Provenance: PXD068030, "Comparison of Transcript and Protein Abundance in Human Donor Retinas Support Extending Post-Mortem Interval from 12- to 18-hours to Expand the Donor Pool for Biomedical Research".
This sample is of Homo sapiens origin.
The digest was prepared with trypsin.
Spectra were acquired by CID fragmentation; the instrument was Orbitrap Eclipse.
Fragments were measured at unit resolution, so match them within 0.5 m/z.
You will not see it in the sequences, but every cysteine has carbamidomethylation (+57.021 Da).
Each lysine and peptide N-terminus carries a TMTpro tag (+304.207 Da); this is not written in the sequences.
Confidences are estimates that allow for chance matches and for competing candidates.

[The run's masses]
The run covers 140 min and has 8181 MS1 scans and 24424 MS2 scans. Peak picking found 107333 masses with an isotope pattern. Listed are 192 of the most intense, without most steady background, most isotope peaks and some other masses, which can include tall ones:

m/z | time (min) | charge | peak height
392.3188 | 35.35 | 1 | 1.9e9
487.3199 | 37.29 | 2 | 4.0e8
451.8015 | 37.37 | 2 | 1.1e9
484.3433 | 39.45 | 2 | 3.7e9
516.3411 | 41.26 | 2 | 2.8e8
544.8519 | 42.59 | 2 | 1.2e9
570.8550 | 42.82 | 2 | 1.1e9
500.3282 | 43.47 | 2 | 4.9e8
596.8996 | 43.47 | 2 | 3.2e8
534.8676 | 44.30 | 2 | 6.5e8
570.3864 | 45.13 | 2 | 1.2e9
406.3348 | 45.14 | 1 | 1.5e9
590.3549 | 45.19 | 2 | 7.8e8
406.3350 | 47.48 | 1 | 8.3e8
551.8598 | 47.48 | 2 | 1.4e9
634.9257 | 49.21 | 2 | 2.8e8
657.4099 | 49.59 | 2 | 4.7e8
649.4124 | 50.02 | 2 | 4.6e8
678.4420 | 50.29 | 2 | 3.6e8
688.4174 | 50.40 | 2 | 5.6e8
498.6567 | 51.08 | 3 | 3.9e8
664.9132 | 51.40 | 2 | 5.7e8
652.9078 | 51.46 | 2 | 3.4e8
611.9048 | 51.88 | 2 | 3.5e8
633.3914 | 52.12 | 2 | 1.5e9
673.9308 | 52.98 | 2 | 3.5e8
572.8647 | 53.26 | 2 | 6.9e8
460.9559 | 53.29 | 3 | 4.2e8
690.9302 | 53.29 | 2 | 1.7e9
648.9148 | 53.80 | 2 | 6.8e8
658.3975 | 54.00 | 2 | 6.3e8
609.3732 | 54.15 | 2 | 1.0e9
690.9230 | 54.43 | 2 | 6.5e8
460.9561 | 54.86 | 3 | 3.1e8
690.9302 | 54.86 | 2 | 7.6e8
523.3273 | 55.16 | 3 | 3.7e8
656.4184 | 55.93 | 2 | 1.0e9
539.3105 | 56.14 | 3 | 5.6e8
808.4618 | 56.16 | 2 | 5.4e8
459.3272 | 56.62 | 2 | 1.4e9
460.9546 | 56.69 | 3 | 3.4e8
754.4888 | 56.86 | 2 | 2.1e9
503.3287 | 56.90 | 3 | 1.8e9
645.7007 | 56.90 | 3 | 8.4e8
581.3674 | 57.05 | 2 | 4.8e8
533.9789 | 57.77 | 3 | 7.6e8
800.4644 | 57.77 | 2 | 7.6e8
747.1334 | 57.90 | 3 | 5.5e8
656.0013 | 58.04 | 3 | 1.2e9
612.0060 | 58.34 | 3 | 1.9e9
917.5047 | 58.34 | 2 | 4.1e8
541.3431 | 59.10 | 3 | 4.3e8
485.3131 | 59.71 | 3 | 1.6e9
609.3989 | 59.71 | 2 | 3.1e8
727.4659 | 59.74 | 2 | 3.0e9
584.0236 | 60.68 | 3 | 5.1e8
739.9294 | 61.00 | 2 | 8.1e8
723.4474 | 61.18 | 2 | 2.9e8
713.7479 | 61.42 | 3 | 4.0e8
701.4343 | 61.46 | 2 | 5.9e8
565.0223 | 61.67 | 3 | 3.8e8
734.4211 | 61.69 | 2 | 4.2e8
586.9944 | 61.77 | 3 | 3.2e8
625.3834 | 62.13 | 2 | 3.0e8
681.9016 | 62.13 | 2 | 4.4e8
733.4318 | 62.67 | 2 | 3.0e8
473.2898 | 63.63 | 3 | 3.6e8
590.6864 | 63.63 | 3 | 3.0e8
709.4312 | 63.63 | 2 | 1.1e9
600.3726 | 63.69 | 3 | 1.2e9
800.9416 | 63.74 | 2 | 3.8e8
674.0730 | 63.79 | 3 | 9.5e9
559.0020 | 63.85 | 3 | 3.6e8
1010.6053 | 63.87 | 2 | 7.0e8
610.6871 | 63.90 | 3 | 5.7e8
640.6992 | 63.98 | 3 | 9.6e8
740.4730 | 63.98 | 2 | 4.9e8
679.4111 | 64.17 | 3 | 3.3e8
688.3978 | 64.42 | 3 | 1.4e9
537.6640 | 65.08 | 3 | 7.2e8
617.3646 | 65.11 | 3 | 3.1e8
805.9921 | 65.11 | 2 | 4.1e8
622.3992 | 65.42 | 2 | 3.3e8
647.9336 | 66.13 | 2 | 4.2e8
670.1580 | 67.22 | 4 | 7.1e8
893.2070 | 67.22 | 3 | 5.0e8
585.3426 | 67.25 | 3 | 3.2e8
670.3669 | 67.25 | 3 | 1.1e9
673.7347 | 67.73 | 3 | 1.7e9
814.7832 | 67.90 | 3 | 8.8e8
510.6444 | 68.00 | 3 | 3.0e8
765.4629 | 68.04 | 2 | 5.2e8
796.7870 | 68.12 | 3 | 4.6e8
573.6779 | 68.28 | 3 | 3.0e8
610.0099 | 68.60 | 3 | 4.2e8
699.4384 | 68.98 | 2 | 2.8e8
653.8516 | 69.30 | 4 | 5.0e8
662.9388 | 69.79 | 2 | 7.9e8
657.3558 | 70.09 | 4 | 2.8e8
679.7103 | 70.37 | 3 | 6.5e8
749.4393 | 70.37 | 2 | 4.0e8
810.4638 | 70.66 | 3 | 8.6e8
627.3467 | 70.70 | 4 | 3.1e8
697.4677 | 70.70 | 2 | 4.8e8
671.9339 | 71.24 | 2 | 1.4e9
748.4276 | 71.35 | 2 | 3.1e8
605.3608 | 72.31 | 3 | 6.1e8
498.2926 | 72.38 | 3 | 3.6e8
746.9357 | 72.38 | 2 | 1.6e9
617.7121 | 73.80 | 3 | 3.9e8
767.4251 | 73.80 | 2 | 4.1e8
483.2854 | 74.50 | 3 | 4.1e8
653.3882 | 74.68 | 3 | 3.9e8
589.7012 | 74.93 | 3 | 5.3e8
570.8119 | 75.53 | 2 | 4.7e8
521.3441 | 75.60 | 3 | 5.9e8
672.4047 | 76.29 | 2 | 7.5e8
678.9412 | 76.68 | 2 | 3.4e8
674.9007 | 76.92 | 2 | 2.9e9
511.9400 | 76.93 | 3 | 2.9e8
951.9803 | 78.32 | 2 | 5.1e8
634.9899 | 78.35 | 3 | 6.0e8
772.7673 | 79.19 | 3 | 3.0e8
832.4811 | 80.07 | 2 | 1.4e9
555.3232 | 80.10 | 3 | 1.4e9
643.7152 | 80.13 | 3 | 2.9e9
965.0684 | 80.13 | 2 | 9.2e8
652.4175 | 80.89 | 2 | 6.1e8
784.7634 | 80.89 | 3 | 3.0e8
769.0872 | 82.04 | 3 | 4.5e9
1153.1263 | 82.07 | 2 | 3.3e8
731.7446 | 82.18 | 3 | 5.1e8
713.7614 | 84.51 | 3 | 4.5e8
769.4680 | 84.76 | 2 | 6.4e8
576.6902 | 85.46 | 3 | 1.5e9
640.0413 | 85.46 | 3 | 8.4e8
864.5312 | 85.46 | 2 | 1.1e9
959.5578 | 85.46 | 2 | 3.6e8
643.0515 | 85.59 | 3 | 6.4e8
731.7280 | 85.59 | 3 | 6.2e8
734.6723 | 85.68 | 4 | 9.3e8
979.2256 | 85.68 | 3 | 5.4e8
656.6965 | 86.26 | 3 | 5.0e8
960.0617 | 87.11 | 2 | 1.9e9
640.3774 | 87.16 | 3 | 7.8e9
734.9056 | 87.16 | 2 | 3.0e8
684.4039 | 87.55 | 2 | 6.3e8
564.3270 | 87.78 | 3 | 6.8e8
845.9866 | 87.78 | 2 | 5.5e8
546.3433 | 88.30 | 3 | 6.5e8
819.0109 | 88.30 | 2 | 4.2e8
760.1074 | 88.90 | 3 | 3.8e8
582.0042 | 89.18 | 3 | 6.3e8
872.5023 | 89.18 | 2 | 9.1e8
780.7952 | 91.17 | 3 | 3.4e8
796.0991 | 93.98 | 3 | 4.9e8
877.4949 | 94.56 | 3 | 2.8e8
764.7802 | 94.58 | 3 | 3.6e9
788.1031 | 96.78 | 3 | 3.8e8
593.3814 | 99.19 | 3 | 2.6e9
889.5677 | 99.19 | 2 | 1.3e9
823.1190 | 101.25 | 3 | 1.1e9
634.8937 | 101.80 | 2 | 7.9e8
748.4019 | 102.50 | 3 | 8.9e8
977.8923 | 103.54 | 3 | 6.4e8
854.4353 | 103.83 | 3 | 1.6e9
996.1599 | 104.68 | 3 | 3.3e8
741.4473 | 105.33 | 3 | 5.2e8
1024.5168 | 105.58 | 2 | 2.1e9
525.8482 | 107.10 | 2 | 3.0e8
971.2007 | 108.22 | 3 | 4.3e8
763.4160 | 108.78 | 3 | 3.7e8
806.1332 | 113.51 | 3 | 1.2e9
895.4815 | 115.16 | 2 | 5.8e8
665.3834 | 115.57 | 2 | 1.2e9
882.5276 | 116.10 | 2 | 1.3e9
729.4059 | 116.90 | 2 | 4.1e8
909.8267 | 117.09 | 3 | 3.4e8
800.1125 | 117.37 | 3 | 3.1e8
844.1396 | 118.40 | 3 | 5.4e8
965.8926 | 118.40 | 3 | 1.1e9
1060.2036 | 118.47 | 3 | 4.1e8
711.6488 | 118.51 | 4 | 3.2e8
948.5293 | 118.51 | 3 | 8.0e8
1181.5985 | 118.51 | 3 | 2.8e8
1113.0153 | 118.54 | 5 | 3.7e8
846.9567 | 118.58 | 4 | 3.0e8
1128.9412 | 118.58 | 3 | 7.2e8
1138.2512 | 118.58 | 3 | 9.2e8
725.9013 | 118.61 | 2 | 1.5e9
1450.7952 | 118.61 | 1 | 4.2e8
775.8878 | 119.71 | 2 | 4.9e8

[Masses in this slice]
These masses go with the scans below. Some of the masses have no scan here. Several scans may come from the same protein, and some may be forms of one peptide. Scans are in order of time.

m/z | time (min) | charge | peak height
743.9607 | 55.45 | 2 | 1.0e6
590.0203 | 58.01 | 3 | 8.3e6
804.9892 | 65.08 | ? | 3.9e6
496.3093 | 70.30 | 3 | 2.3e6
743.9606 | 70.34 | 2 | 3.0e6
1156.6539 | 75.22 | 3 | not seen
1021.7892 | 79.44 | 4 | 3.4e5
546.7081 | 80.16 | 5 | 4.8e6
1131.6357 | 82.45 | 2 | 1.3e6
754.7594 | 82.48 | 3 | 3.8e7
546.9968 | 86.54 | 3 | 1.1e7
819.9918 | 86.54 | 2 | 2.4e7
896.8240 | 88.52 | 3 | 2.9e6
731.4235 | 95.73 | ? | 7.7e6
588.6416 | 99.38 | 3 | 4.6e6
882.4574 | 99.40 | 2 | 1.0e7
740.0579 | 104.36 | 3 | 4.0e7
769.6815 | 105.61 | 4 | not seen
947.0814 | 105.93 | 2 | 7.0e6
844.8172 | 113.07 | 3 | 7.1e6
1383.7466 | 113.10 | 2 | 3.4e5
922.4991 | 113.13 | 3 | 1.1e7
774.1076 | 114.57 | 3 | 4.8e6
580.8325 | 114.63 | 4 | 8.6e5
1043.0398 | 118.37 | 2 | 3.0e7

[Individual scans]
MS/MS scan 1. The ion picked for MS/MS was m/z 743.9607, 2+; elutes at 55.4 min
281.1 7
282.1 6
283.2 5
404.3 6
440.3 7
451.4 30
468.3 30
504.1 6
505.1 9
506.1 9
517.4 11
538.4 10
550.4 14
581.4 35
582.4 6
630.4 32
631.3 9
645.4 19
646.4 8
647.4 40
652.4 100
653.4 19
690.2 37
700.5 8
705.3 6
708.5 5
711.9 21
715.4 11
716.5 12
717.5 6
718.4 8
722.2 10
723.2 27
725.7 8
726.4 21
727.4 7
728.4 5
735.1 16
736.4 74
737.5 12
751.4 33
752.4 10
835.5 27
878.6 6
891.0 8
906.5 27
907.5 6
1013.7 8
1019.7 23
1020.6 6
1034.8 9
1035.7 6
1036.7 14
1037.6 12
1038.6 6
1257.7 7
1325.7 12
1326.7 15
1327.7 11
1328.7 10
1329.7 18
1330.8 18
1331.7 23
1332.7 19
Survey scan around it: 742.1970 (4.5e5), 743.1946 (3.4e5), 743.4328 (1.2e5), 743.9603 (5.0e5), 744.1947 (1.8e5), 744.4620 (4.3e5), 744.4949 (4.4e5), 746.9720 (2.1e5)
Assigned peaks: 440.3 a1 | 451.4 y1 | 468.3 b1 | 538.4 y2 | 581.4 b2 | 582.4 b2 iso1 | 652.4 b3 | 653.4 b3 iso1 | 718.4 y4-H2O | 735.1 parent-H2O^2+ | 736.4 y4 | 737.5 y4 iso1 | 751.4 b4 | 752.4 b4 iso1 | 835.5 y5 | 906.5 y6 | 907.5 y6 iso1 | 1019.7 y7 | 1020.6 y7 iso1 | 1036.7 b7
Matches: {"YLAVPTSK": 0.99}

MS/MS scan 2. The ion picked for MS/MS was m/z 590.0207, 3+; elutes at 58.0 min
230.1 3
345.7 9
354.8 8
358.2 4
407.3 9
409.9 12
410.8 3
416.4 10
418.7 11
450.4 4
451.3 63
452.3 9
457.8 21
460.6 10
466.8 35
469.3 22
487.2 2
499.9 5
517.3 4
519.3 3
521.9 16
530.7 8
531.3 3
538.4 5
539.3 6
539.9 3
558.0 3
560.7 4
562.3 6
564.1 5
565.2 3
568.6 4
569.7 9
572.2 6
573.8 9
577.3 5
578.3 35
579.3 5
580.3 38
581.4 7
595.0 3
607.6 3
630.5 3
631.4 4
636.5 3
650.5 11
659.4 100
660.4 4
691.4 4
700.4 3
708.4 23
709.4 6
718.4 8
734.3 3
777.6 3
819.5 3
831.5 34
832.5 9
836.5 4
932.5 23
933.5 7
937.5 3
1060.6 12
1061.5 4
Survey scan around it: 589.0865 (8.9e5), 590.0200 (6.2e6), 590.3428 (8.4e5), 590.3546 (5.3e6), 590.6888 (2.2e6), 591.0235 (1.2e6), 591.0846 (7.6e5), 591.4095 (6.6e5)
Assigned peaks: 354.8 y3^2+ | 407.3 b5-H2O^2+ | 416.4 b5^2+ | 418.7 y4^2+ | 451.3 y1 | 452.3 y1 iso1 | 457.8 b6-H2O^2+ | 466.8 b6^2+ | 469.3 y5^2+ | 517.3 b2 | 521.9 b7-H2O^2+ | 562.3 y2-H2O | 569.7 y7^2+ | 580.3 y2 | 581.4 y2 iso1 | 595.0 b8^2+ | 631.4 b3 | 650.5 b9-H2O^2+ | 659.4 b9^2+ | 691.4 y3-NH3 | 700.4 b4-H2O | 708.4 y3 | 709.4 y3 iso1 | 718.4 b4 | 831.5 b5 | 832.5 b5 iso1 | 836.5 y4 | 932.5 b6 | 933.5 b6 iso1 | 937.5 y5 | 1060.6 b7 | 1061.5 b7 iso1
Matches: {"VLNSLTQQEK": 0.99}

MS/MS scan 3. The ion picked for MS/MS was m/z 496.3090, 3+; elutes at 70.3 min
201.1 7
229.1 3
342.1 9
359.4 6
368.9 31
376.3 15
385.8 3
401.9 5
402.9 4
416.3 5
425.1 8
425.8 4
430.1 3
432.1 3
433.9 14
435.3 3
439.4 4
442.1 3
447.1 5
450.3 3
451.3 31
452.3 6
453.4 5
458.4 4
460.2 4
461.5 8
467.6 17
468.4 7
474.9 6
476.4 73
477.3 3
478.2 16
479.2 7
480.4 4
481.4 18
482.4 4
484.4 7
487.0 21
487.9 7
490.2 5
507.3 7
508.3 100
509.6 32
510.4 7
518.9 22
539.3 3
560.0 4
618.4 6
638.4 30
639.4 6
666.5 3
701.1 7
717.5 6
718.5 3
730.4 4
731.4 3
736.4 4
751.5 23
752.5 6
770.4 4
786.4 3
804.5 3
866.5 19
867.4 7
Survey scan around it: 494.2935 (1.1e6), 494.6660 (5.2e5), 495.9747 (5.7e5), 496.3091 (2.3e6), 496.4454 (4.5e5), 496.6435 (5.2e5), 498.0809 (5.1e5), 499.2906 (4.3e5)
Same neutral mass as scan 1, in a different charge state, but 15 min later. Shared peaks include that scan's b4, y1 and y4.
Assigned peaks: 368.9 y4^2+ | 376.3 b4^2+ | 425.1 b5^2+ | 451.3 y1 | 452.3 y1 iso1 | 518.9 b7^2+ | 736.4 y4 | 751.5 b4 | 752.5 b4 iso1
Matches: {"YLAVPTSK": 0.95}

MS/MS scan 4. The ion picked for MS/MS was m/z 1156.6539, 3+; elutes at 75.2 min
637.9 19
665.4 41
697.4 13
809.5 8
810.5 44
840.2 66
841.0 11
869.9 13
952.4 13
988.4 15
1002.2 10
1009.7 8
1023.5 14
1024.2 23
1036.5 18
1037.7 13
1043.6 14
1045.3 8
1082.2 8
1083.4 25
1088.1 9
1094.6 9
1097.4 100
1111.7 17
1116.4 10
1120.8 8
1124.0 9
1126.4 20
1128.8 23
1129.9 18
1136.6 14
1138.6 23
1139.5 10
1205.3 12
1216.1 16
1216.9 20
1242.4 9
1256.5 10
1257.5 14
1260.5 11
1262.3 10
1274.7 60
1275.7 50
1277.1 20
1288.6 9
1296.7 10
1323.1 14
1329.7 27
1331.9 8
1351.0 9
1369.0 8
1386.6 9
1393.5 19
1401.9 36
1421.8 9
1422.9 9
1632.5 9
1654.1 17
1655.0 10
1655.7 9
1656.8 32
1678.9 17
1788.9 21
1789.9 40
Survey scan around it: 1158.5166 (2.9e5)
Assigned peaks: 637.9 y12^2+ | 665.4 y6 | 697.4 b4 | 810.5 b5 | 840.2 b10^2+ | 952.4 y9 or b12^2+ | 988.4 b13^2+ | 1023.5 b14^2+ | 1036.5 b7 | 1037.7 b7 iso1 | 1088.1 b15-H2O^2+ | 1097.4 b15^2+ | 1136.6 b16-H2O^2+ | 1216.1 y20^2+ | 1274.7 y12 | 1275.7 y12 iso1 | 1401.9 b21^2+ | 1421.8 y13 | 1422.9 y13 iso1 | 1678.9 b10 | 1788.9 y17
Matches: {"GSTFLPEPLKPQAAFPPQSSLPPPAQR with an M+1 precursor": 0.85, "GSTFLPEPLKPQ[Deamidated]AAFPPQSSLPPPAQR": 0.05}

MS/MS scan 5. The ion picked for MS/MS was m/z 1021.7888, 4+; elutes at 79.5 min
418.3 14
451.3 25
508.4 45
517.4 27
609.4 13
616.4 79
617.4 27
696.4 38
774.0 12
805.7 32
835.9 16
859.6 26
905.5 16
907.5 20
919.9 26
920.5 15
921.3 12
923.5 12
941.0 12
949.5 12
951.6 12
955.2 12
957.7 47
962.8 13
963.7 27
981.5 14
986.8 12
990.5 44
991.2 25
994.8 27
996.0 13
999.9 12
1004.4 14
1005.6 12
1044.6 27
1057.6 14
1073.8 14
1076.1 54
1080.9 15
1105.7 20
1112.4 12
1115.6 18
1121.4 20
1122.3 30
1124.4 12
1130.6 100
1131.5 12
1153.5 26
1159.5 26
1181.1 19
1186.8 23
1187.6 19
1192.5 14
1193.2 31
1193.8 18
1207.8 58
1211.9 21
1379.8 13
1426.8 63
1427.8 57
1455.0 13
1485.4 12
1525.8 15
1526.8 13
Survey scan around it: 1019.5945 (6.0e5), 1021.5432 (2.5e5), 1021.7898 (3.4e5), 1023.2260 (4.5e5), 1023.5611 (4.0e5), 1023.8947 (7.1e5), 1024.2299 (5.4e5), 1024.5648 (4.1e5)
Assigned peaks: 451.3 y1 | 508.4 y2 | 609.4 y3 | 696.4 y4 | 805.7 b17^3+ | 859.6 y5 | 905.5 b14^2+ | 923.5 a6 | 951.6 b6 or y21^3+ | 957.7 b21^3+ | 962.8 b15^2+ | 990.5 b22^3+ | 1044.6 y7 | 1076.1 b25^3+ | 1080.9 y15^2+ | 1115.6 y8 | 1130.6 b26^3+ | 1193.2 b28^3+ | 1207.8 b17^2+ | 1211.9 y17^2+ or y29^3+ | 1426.8 y11 or y21^2+ | 1485.4 b22^2+
Matches: {"FGAFHSPALEDADFDGKPM[Oxidation]VLVAGQYSTGK": 0.99}

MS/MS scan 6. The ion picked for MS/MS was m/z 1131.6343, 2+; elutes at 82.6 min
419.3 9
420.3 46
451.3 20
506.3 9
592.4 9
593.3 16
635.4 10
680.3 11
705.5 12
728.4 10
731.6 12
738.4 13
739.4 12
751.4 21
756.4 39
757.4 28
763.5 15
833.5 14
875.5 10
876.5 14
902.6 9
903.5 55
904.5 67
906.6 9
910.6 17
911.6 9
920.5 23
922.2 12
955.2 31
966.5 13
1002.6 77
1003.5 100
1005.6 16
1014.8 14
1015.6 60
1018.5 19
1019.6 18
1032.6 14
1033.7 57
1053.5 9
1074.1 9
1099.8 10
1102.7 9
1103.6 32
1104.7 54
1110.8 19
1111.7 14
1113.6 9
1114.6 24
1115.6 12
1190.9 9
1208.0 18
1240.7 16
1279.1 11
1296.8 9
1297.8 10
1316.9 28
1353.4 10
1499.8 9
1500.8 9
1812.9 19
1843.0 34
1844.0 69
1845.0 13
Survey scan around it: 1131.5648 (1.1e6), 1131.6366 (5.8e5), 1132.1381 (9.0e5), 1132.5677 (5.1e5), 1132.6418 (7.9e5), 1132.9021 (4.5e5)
Assigned peaks: 420.3 b1 | 451.3 y1 | 635.4 y3 | 680.3 b3 | 763.5 y4 | 910.6 y5 | 911.6 y5 iso1 | 922.2 y14^2+ | 966.5 b6 | 1005.6 y6-H2O | 1053.5 b7 | 1110.8 y7 | 1111.7 y7 iso1 | 1296.8 y9 | 1499.8 b11 | 1500.8 b11 iso1 | 1843.0 y14
Matches: {"DPYTGQSVSLFQALK": 0.90}

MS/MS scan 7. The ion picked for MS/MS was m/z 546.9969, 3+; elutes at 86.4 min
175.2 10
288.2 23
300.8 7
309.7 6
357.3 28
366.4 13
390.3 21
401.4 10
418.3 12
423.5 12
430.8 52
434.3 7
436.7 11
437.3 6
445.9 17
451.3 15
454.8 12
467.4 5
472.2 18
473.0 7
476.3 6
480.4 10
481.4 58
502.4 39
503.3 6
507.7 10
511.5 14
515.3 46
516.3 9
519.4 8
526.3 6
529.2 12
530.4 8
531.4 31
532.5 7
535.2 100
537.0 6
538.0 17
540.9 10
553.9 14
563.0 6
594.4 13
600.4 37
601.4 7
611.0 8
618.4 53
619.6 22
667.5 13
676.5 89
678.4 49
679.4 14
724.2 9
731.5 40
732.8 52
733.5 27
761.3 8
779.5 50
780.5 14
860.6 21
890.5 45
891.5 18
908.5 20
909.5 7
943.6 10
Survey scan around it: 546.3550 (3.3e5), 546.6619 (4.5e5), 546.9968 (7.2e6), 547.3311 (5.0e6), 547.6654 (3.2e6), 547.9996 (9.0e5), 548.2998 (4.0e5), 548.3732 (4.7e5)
Assigned peaks: 175.2 y1 | 288.2 y2 | 309.7 b3^2+ | 390.3 a1 or y6^2+ | 401.4 y3 | 418.3 b1 | 430.8 b5^2+ | 445.9 y7-H2O^2+ | 454.8 y7^2+ | 481.4 b6^2+ | 511.5 y8^2+ | 515.3 y4 | 516.3 y4 iso1 | 531.4 b2 | 532.5 b2 iso1 | 553.9 b7-H2O^2+ | 563.0 b7^2+ | 600.4 b3-H2O | 601.4 b3-H2O iso1 | 618.4 b3 | 619.6 b3 iso1 | 667.5 b9-H2O^2+ | 676.5 b9^2+ | 678.4 y5 | 679.4 y5 iso1 | 724.2 b10-H2O^2+ | 731.5 b4 | 732.8 b10^2+ | 779.5 y6 | 780.5 y6 iso1 | 860.6 b5 | 908.5 y7 | 909.5 y7 iso1 | 943.6 b6-H2O
Matches: {"IISLETYNLLR": 0.99}

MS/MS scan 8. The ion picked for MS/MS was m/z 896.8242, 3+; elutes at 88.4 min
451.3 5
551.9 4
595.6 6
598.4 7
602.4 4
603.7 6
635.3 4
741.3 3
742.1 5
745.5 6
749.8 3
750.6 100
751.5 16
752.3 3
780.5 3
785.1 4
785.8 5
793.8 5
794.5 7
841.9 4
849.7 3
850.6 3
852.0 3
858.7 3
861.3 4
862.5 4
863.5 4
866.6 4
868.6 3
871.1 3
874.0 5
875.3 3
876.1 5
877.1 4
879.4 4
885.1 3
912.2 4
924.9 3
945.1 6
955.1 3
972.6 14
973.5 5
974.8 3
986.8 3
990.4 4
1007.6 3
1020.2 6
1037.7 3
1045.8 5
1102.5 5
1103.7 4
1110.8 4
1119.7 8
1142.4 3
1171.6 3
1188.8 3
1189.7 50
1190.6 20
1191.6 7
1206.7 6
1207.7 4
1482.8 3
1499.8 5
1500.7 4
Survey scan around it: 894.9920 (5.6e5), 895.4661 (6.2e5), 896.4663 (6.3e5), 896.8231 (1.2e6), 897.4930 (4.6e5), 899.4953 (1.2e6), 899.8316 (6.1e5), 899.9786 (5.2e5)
Assigned peaks: 451.3 y1 | 598.4 y2 | 602.4 b3 | 745.5 y3 | 750.6 y10^2+ | 972.6 y5 or b16^2+ | 1189.7 b9 | 1190.6 b9 iso1 | 1206.7 y7 | 1207.7 y7 iso1 | 1482.8 b12 | 1499.8 y10 | 1500.7 y10 iso1
Matches: {"SPITGNDLSPPVSFNLM[Oxidation]FK": 0.99}

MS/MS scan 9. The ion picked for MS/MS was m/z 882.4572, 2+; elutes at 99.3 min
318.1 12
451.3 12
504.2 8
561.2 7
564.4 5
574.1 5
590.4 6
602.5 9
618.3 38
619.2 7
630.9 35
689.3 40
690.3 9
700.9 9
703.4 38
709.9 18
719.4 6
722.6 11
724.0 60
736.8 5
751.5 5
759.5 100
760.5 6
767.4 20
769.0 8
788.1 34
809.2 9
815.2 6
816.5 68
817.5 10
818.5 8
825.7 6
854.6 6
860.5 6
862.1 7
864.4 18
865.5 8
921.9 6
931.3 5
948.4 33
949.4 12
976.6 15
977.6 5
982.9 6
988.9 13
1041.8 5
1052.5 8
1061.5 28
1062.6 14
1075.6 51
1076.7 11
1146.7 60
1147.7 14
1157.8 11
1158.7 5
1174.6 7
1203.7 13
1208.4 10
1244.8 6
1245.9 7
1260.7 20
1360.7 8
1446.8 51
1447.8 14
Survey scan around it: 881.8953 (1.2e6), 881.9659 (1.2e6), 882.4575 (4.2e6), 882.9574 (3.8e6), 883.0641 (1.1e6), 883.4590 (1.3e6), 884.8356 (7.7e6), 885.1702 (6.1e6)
Assigned peaks: 318.1 y4 | 504.2 y5 | 561.2 y6 | 590.4 b3 | 618.3 y7 | 619.2 y7 iso1 | 689.3 y8 | 690.3 y8 iso1 | 703.4 b4 | 816.5 b5 | 817.5 b5 iso1 | 931.3 y10-NH3 | 948.4 y10 | 949.4 y10 iso1 | 976.6 b6 | 977.6 b6 iso1 | 1061.5 y11 | 1062.6 y11 iso1 | 1075.6 b7 | 1076.7 b7 iso1 | 1146.7 b8 | 1147.7 b8 iso1 | 1174.6 y12 | 1203.7 b9 | 1260.7 b10 | 1360.7 y14 | 1446.8 b11 | 1447.8 b11 iso1
Matches: {"VDAILCVAGGWAGGN": 0.99}

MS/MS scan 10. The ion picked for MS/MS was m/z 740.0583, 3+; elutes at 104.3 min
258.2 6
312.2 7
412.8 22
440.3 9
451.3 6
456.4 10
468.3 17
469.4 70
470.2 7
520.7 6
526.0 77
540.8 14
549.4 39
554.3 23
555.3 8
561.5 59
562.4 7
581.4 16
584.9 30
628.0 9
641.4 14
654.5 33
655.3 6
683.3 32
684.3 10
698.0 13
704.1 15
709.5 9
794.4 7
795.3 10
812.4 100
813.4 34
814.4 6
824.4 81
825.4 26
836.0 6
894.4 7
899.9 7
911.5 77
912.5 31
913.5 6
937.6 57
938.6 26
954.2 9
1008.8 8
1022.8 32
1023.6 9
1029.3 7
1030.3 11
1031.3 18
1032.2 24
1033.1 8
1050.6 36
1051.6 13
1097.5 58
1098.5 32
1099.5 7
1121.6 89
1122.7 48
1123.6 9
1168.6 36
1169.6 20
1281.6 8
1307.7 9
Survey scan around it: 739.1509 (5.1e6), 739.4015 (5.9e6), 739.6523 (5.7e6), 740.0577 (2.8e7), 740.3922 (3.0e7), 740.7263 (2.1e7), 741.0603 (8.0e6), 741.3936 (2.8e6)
Assigned peaks: 312.2 y2 | 412.8 b4^2+ | 440.3 y3 | 456.4 y7^2+ | 468.3 b1 | 469.4 b5^2+ | 526.0 b6^2+ | 549.4 y8^2+ | 554.3 y4 | 555.3 y4 iso1 | 561.5 b7^2+ | 581.4 b2 | 584.9 y9^2+ | 641.4 y10^2+ | 654.5 b8^2+ | 683.3 y5 | 684.3 y5 iso1 | 698.0 y11^2+ | 704.1 b9^2+ | 709.5 b3 | 794.4 y6-H2O | 795.3 y6-NH3 | 812.4 y6 | 813.4 y6 iso1 | 824.4 b4 | 825.4 b4 iso1 | 894.4 y7-NH3 | 911.5 y7 | 912.5 y7 iso1 | 937.6 b5 | 938.6 b5 iso1 | 954.2 b13^2+ | 1022.8 b14^2+ | 1050.6 b6 | 1051.6 b6 iso1 | 1097.5 y8 | 1098.5 y8 iso1 | 1121.6 b7 | 1122.7 b7 iso1 | 1168.6 y9 | 1169.6 y9 iso1 | 1281.6 y10 | 1307.7 b8
Matches: {"YLQDLLAWVEENQHR": 0.99}

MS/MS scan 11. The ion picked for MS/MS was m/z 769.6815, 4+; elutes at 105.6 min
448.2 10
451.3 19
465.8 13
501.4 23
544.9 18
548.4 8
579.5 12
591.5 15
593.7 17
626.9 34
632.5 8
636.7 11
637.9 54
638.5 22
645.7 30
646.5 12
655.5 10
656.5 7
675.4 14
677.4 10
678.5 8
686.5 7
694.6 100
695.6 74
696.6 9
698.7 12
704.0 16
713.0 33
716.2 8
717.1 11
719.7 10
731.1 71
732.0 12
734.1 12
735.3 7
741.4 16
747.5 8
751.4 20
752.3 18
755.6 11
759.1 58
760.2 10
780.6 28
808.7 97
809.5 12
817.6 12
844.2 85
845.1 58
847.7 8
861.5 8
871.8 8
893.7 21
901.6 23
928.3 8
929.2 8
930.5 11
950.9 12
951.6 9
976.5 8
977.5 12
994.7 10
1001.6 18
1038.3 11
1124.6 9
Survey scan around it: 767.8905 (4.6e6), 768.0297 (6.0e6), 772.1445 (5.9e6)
Assigned peaks: 451.3 y1 | 548.4 y2 | 637.9 y8^2+ | 694.6 y9^2+ | 716.2 y17^3+ | 731.1 b13^2+ | 759.1 y10^2+ | 780.6 b14^2+ | 808.7 y11^2+ | 817.6 b6 | 844.2 y12^2+ | 893.7 y13^2+ | 901.6 b16^2+ | 930.5 b7 | 994.7 y15^2+ | 1001.6 b8 | 1038.3 y16^2+
Matches: {"GGLLGDLASSDVAVELPFTLMHPK": 0.99}

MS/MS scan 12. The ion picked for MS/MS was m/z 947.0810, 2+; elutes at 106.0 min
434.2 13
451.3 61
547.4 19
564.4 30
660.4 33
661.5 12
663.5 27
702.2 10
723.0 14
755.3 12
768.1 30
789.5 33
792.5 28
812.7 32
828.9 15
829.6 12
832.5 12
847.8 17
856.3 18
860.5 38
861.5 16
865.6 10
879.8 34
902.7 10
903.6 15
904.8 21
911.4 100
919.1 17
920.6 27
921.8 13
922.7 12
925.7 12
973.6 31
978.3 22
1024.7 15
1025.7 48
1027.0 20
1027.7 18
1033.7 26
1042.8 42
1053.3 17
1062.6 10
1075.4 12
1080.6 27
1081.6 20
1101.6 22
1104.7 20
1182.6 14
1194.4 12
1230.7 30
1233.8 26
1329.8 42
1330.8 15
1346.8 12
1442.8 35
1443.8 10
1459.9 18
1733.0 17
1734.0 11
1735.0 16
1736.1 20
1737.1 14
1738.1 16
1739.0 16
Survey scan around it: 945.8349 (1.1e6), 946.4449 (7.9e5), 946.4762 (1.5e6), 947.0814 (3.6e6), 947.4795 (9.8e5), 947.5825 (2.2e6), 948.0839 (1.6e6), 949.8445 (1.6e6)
Assigned peaks: 434.2 b1 | 451.3 y1 | 547.4 b2 or y2-NH3 | 564.4 y2 | 660.4 b3 | 661.5 b3 iso1 | 663.5 y3 | 789.5 b4 | 792.5 y4 | 832.5 a5 | 860.5 b5 | 861.5 b5 iso1 | 920.6 y5 | 973.6 b6 | 1033.7 y6 | 1101.6 b7 | 1104.7 y7 | 1230.7 b8 | 1233.8 y8 | 1329.8 b9 | 1330.8 b9 iso1 | 1346.8 y9 | 1442.8 b10 | 1443.8 b10 iso1 | 1459.9 y10
Matches: {"ELIEALQEVLK": 0.99}

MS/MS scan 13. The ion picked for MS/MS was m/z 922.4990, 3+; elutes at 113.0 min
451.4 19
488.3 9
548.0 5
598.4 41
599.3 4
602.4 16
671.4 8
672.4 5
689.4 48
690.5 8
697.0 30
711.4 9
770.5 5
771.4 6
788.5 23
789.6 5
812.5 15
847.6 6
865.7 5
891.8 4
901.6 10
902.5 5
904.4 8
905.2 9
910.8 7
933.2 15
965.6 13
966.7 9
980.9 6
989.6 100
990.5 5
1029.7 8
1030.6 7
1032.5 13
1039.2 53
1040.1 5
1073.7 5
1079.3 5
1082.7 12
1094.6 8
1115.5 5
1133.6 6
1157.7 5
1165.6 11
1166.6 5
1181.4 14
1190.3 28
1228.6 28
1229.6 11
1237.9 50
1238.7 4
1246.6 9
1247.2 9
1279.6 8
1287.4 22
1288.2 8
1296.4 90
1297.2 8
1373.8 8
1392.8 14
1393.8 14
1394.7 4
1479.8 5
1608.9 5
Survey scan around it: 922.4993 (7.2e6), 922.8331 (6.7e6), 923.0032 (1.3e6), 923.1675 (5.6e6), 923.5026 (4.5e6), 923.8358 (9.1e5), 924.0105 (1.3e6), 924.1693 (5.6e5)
Assigned peaks: 451.4 y8^2+ | 488.3 y4 | 602.4 y5 | 671.4 y6-H2O | 689.4 y6 | 690.5 y6 iso1 | 697.0 b9^2+ | 770.5 y7-H2O | 771.4 y7-NH3 | 788.5 y7 | 789.6 y7 iso1 | 901.6 y8 | 902.5 y8 iso1 | 933.2 b13^2+ | 965.6 b5 | 966.7 b5 iso1 | 989.6 b14^2+ | 1029.7 y9 | 1039.2 b15^2+ | 1073.7 b16-H2O^2+ | 1082.7 b16^2+ | 1094.6 b6 | 1157.7 y10 | 1165.6 b7 | 1166.6 b7 iso1 | 1181.4 y20^2+ or b18-H2O^2+ | 1190.3 b18^2+ | 1237.9 b19-H2O^2+ | 1246.6 b19^2+ | 1279.6 b8 | 1287.4 b20-H2O^2+ | 1296.4 b20^2+ | 1373.8 y12 | 1392.8 b9 | 1393.8 b9 iso1 | 1479.8 b10 | 1608.9 b11
Matches: {"VFDWIEANLSEQQIVSNTLVR": 0.99}

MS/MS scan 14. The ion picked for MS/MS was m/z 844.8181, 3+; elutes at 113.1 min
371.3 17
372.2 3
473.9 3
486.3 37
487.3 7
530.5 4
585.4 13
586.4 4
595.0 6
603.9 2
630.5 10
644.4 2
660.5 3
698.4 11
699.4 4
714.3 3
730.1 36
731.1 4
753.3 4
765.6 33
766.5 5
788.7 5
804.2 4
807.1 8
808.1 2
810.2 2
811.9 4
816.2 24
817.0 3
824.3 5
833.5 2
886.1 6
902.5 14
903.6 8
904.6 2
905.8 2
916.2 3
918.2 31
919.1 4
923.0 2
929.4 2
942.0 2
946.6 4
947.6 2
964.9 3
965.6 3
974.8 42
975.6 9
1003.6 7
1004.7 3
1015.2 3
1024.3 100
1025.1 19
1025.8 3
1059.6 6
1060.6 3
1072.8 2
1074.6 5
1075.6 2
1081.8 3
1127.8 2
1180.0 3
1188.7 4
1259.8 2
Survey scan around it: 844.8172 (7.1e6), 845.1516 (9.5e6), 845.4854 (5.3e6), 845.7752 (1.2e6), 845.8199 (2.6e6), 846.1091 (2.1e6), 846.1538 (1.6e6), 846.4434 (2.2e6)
Assigned peaks: 371.3 y3 | 372.2 y3 iso1 | 486.3 y4 | 487.3 y4 iso1 | 585.4 y5 | 586.4 y5 iso1 | 630.5 b10^2+ | 698.4 y6 | 699.4 y6 iso1 | 730.1 b12^2+ | 765.6 b13^2+ | 807.1 b14-H2O^2+ | 816.2 b14^2+ | 833.5 b6 | 902.5 y8 | 903.6 y8 iso1 | 918.2 b16^2+ | 946.6 b7 | 947.6 b7 iso1 | 974.8 b17^2+ | 1003.6 y9 | 1004.7 y9 iso1 | 1024.3 b18^2+ | 1059.6 b8 | 1060.6 b8 iso1 | 1074.6 y10 | 1075.6 y10 iso1 | 1188.7 b9 | 1259.8 b10
Matches: {"ATTAALLLEAQAATGFLVDPVR": 0.99}

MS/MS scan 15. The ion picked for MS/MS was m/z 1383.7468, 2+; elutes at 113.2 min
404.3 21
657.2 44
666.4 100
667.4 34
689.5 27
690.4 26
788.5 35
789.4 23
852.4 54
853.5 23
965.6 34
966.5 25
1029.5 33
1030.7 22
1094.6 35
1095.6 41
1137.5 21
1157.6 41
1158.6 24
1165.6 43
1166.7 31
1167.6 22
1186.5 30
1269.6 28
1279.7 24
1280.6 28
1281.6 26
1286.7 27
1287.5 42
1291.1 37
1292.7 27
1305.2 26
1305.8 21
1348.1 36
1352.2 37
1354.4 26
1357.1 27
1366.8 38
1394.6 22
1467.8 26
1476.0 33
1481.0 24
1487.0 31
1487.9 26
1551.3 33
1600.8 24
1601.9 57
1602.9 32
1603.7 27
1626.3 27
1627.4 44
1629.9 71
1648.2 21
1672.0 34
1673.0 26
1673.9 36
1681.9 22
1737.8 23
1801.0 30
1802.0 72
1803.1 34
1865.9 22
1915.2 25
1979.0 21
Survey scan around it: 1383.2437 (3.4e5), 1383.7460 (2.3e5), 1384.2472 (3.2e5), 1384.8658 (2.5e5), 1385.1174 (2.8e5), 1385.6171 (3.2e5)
Against scan 13, the neutral mass is about 1.00 Da heavier. Shared peaks include scan 13's b5, b6, b7, y6, y7, y9 and y10.
Assigned peaks: 404.3 b1 | 666.4 b3 | 667.4 b3 iso1 | 689.5 y6 | 788.5 y7 | 789.4 y7 iso1 | 852.4 b4 | 853.5 b4 iso1 | 965.6 b5 | 966.5 b5 iso1 | 1029.5 y9 | 1030.7 y9 iso1 | 1094.6 b6 | 1137.5 a7 | 1157.6 y10 | 1158.6 y10 iso1 | 1165.6 b7 | 1166.7 b7 iso1 | 1269.6 y11-NH3 | 1280.6 b8 | 1281.6 b8 iso1 | 1286.7 y11 | 1601.9 y14 | 1602.9 y14 iso1 | 1737.8 b12 | 1802.0 y16 | 1803.1 y16 iso1 | 1865.9 b13 | 1915.2 y17 | 1979.0 b14
Matches: {"VFDWIEAN[Deamidated]LSEQQIVSNTLVR": 0.65, "VFDWIEANLSEQQIVSNTLVR with an M+1 precursor": 0.15, "VFDWIEANLSEQ[Deamidated]QIVSNTLVR": 0.05}

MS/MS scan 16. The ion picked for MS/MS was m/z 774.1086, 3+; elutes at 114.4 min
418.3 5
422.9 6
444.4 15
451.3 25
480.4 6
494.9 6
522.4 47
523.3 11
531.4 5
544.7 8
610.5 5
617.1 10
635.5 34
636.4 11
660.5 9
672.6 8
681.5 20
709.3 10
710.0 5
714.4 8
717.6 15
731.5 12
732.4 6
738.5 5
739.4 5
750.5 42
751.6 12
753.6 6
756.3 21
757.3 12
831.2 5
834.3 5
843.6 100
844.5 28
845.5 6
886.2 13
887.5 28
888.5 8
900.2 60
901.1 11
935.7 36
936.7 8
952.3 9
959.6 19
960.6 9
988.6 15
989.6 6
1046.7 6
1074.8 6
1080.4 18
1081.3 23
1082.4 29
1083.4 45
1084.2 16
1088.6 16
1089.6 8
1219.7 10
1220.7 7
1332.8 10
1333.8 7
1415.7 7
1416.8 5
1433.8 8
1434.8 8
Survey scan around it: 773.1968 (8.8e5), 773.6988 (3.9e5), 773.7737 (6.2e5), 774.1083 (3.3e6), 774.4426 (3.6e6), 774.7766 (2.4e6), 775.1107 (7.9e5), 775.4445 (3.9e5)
Assigned peaks: 418.3 b1 | 444.4 y5^2+ | 451.3 y1 | 494.9 y6^2+ | 522.4 y2 | 523.3 y2 iso1 | 531.4 b2 | 544.7 b7^2+ | 610.5 b8^2+ | 617.1 y8^2+ | 635.5 y3 | 636.4 y3 iso1 | 660.5 b3 | 681.5 y9^2+ | 717.6 b10^2+ | 731.5 b4 | 750.5 y4 | 751.6 y4 iso1 | 831.2 y12^2+ | 843.6 b12^2+ | 887.5 y5 | 888.5 y5 iso1 | 900.2 b13^2+ | 935.7 b14^2+ | 952.3 y14^2+ | 959.6 b6 | 960.6 b6 iso1 | 988.6 y6 | 989.6 y6 iso1 | 1088.6 b7 | 1089.6 b7 iso1 | 1219.7 b8 | 1220.7 b8 iso1 | 1332.8 b9 | 1333.8 b9 iso1 | 1415.7 b10-H2O | 1416.8 b10-H2O iso1 | 1433.8 b10 | 1434.8 b10 iso1
Matches: {"LLEALDEMLTHDIAK": 0.99}

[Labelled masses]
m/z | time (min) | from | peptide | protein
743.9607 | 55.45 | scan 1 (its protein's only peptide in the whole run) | YLAVPTSK | FLT1 (rests on one peptide)
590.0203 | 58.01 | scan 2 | VLNSLTQQEK | GBF1
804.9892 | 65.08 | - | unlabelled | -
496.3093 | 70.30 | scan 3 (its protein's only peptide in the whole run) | YLAVPTSK | FLT1 (rests on one peptide)
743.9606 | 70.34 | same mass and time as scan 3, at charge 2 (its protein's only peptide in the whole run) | YLAVPTSK | FLT1 (rests on one peptide)
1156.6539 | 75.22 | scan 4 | GSTFLPEPLKPQAAFPPQSSLPPPAQR with an M+1 precursor | SYNJ1
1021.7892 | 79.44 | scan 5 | FGAFHSPALEDADFDGKPM[Oxidation]VLVAGQYSTGK | EHD2
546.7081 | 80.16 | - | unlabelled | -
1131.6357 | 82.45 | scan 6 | DPYTGQSVSLFQALK | PLEC
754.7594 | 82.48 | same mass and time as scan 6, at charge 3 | DPYTGQSVSLFQALK | PLEC
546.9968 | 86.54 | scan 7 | IISLETYNLLR | PLEC
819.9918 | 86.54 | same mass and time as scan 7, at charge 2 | IISLETYNLLR | PLEC
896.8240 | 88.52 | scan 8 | SPITGNDLSPPVSFNLM[Oxidation]FK | GARS1
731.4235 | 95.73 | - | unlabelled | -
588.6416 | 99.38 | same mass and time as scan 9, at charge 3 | VDAILCVAGGWAGGN | QDPR
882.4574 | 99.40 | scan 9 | VDAILCVAGGWAGGN | QDPR
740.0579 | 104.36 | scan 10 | YLQDLLAWVEENQHR | PLEC
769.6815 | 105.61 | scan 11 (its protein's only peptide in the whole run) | GGLLGDLASSDVAVELPFTLMHPK | ARRB1 (rests on one peptide)
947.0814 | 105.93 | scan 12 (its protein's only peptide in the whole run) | ELIEALQEVLK | CARTPT (rests on one peptide)
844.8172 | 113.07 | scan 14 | ATTAALLLEAQAATGFLVDPVR | PLEC
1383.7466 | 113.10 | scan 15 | VFDWIEAN[Deamidated]LSEQQIVSNTLVR (uncertain) | EIF4G1
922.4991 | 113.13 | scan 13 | VFDWIEANLSEQQIVSNTLVR | EIF4G1
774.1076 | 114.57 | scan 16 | LLEALDEMLTHDIAK | EHD2
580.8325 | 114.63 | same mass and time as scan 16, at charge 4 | LLEALDEMLTHDIAK | EHD2
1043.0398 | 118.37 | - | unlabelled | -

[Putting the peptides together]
- Scans 5 and 16: 2 peptides of EH domain-containing protein 2 (EHD2, Q9NZN4). These scans cover residues 42-71 and 378-392 of its 543 residues.
- Scans 6, 7, 10 and 14: 4 peptides of Plectin (PLEC, Q15149). These scans cover residues 661-675, 3244-3258, 3519-3540 and 3794-3804 of its 4684 residues.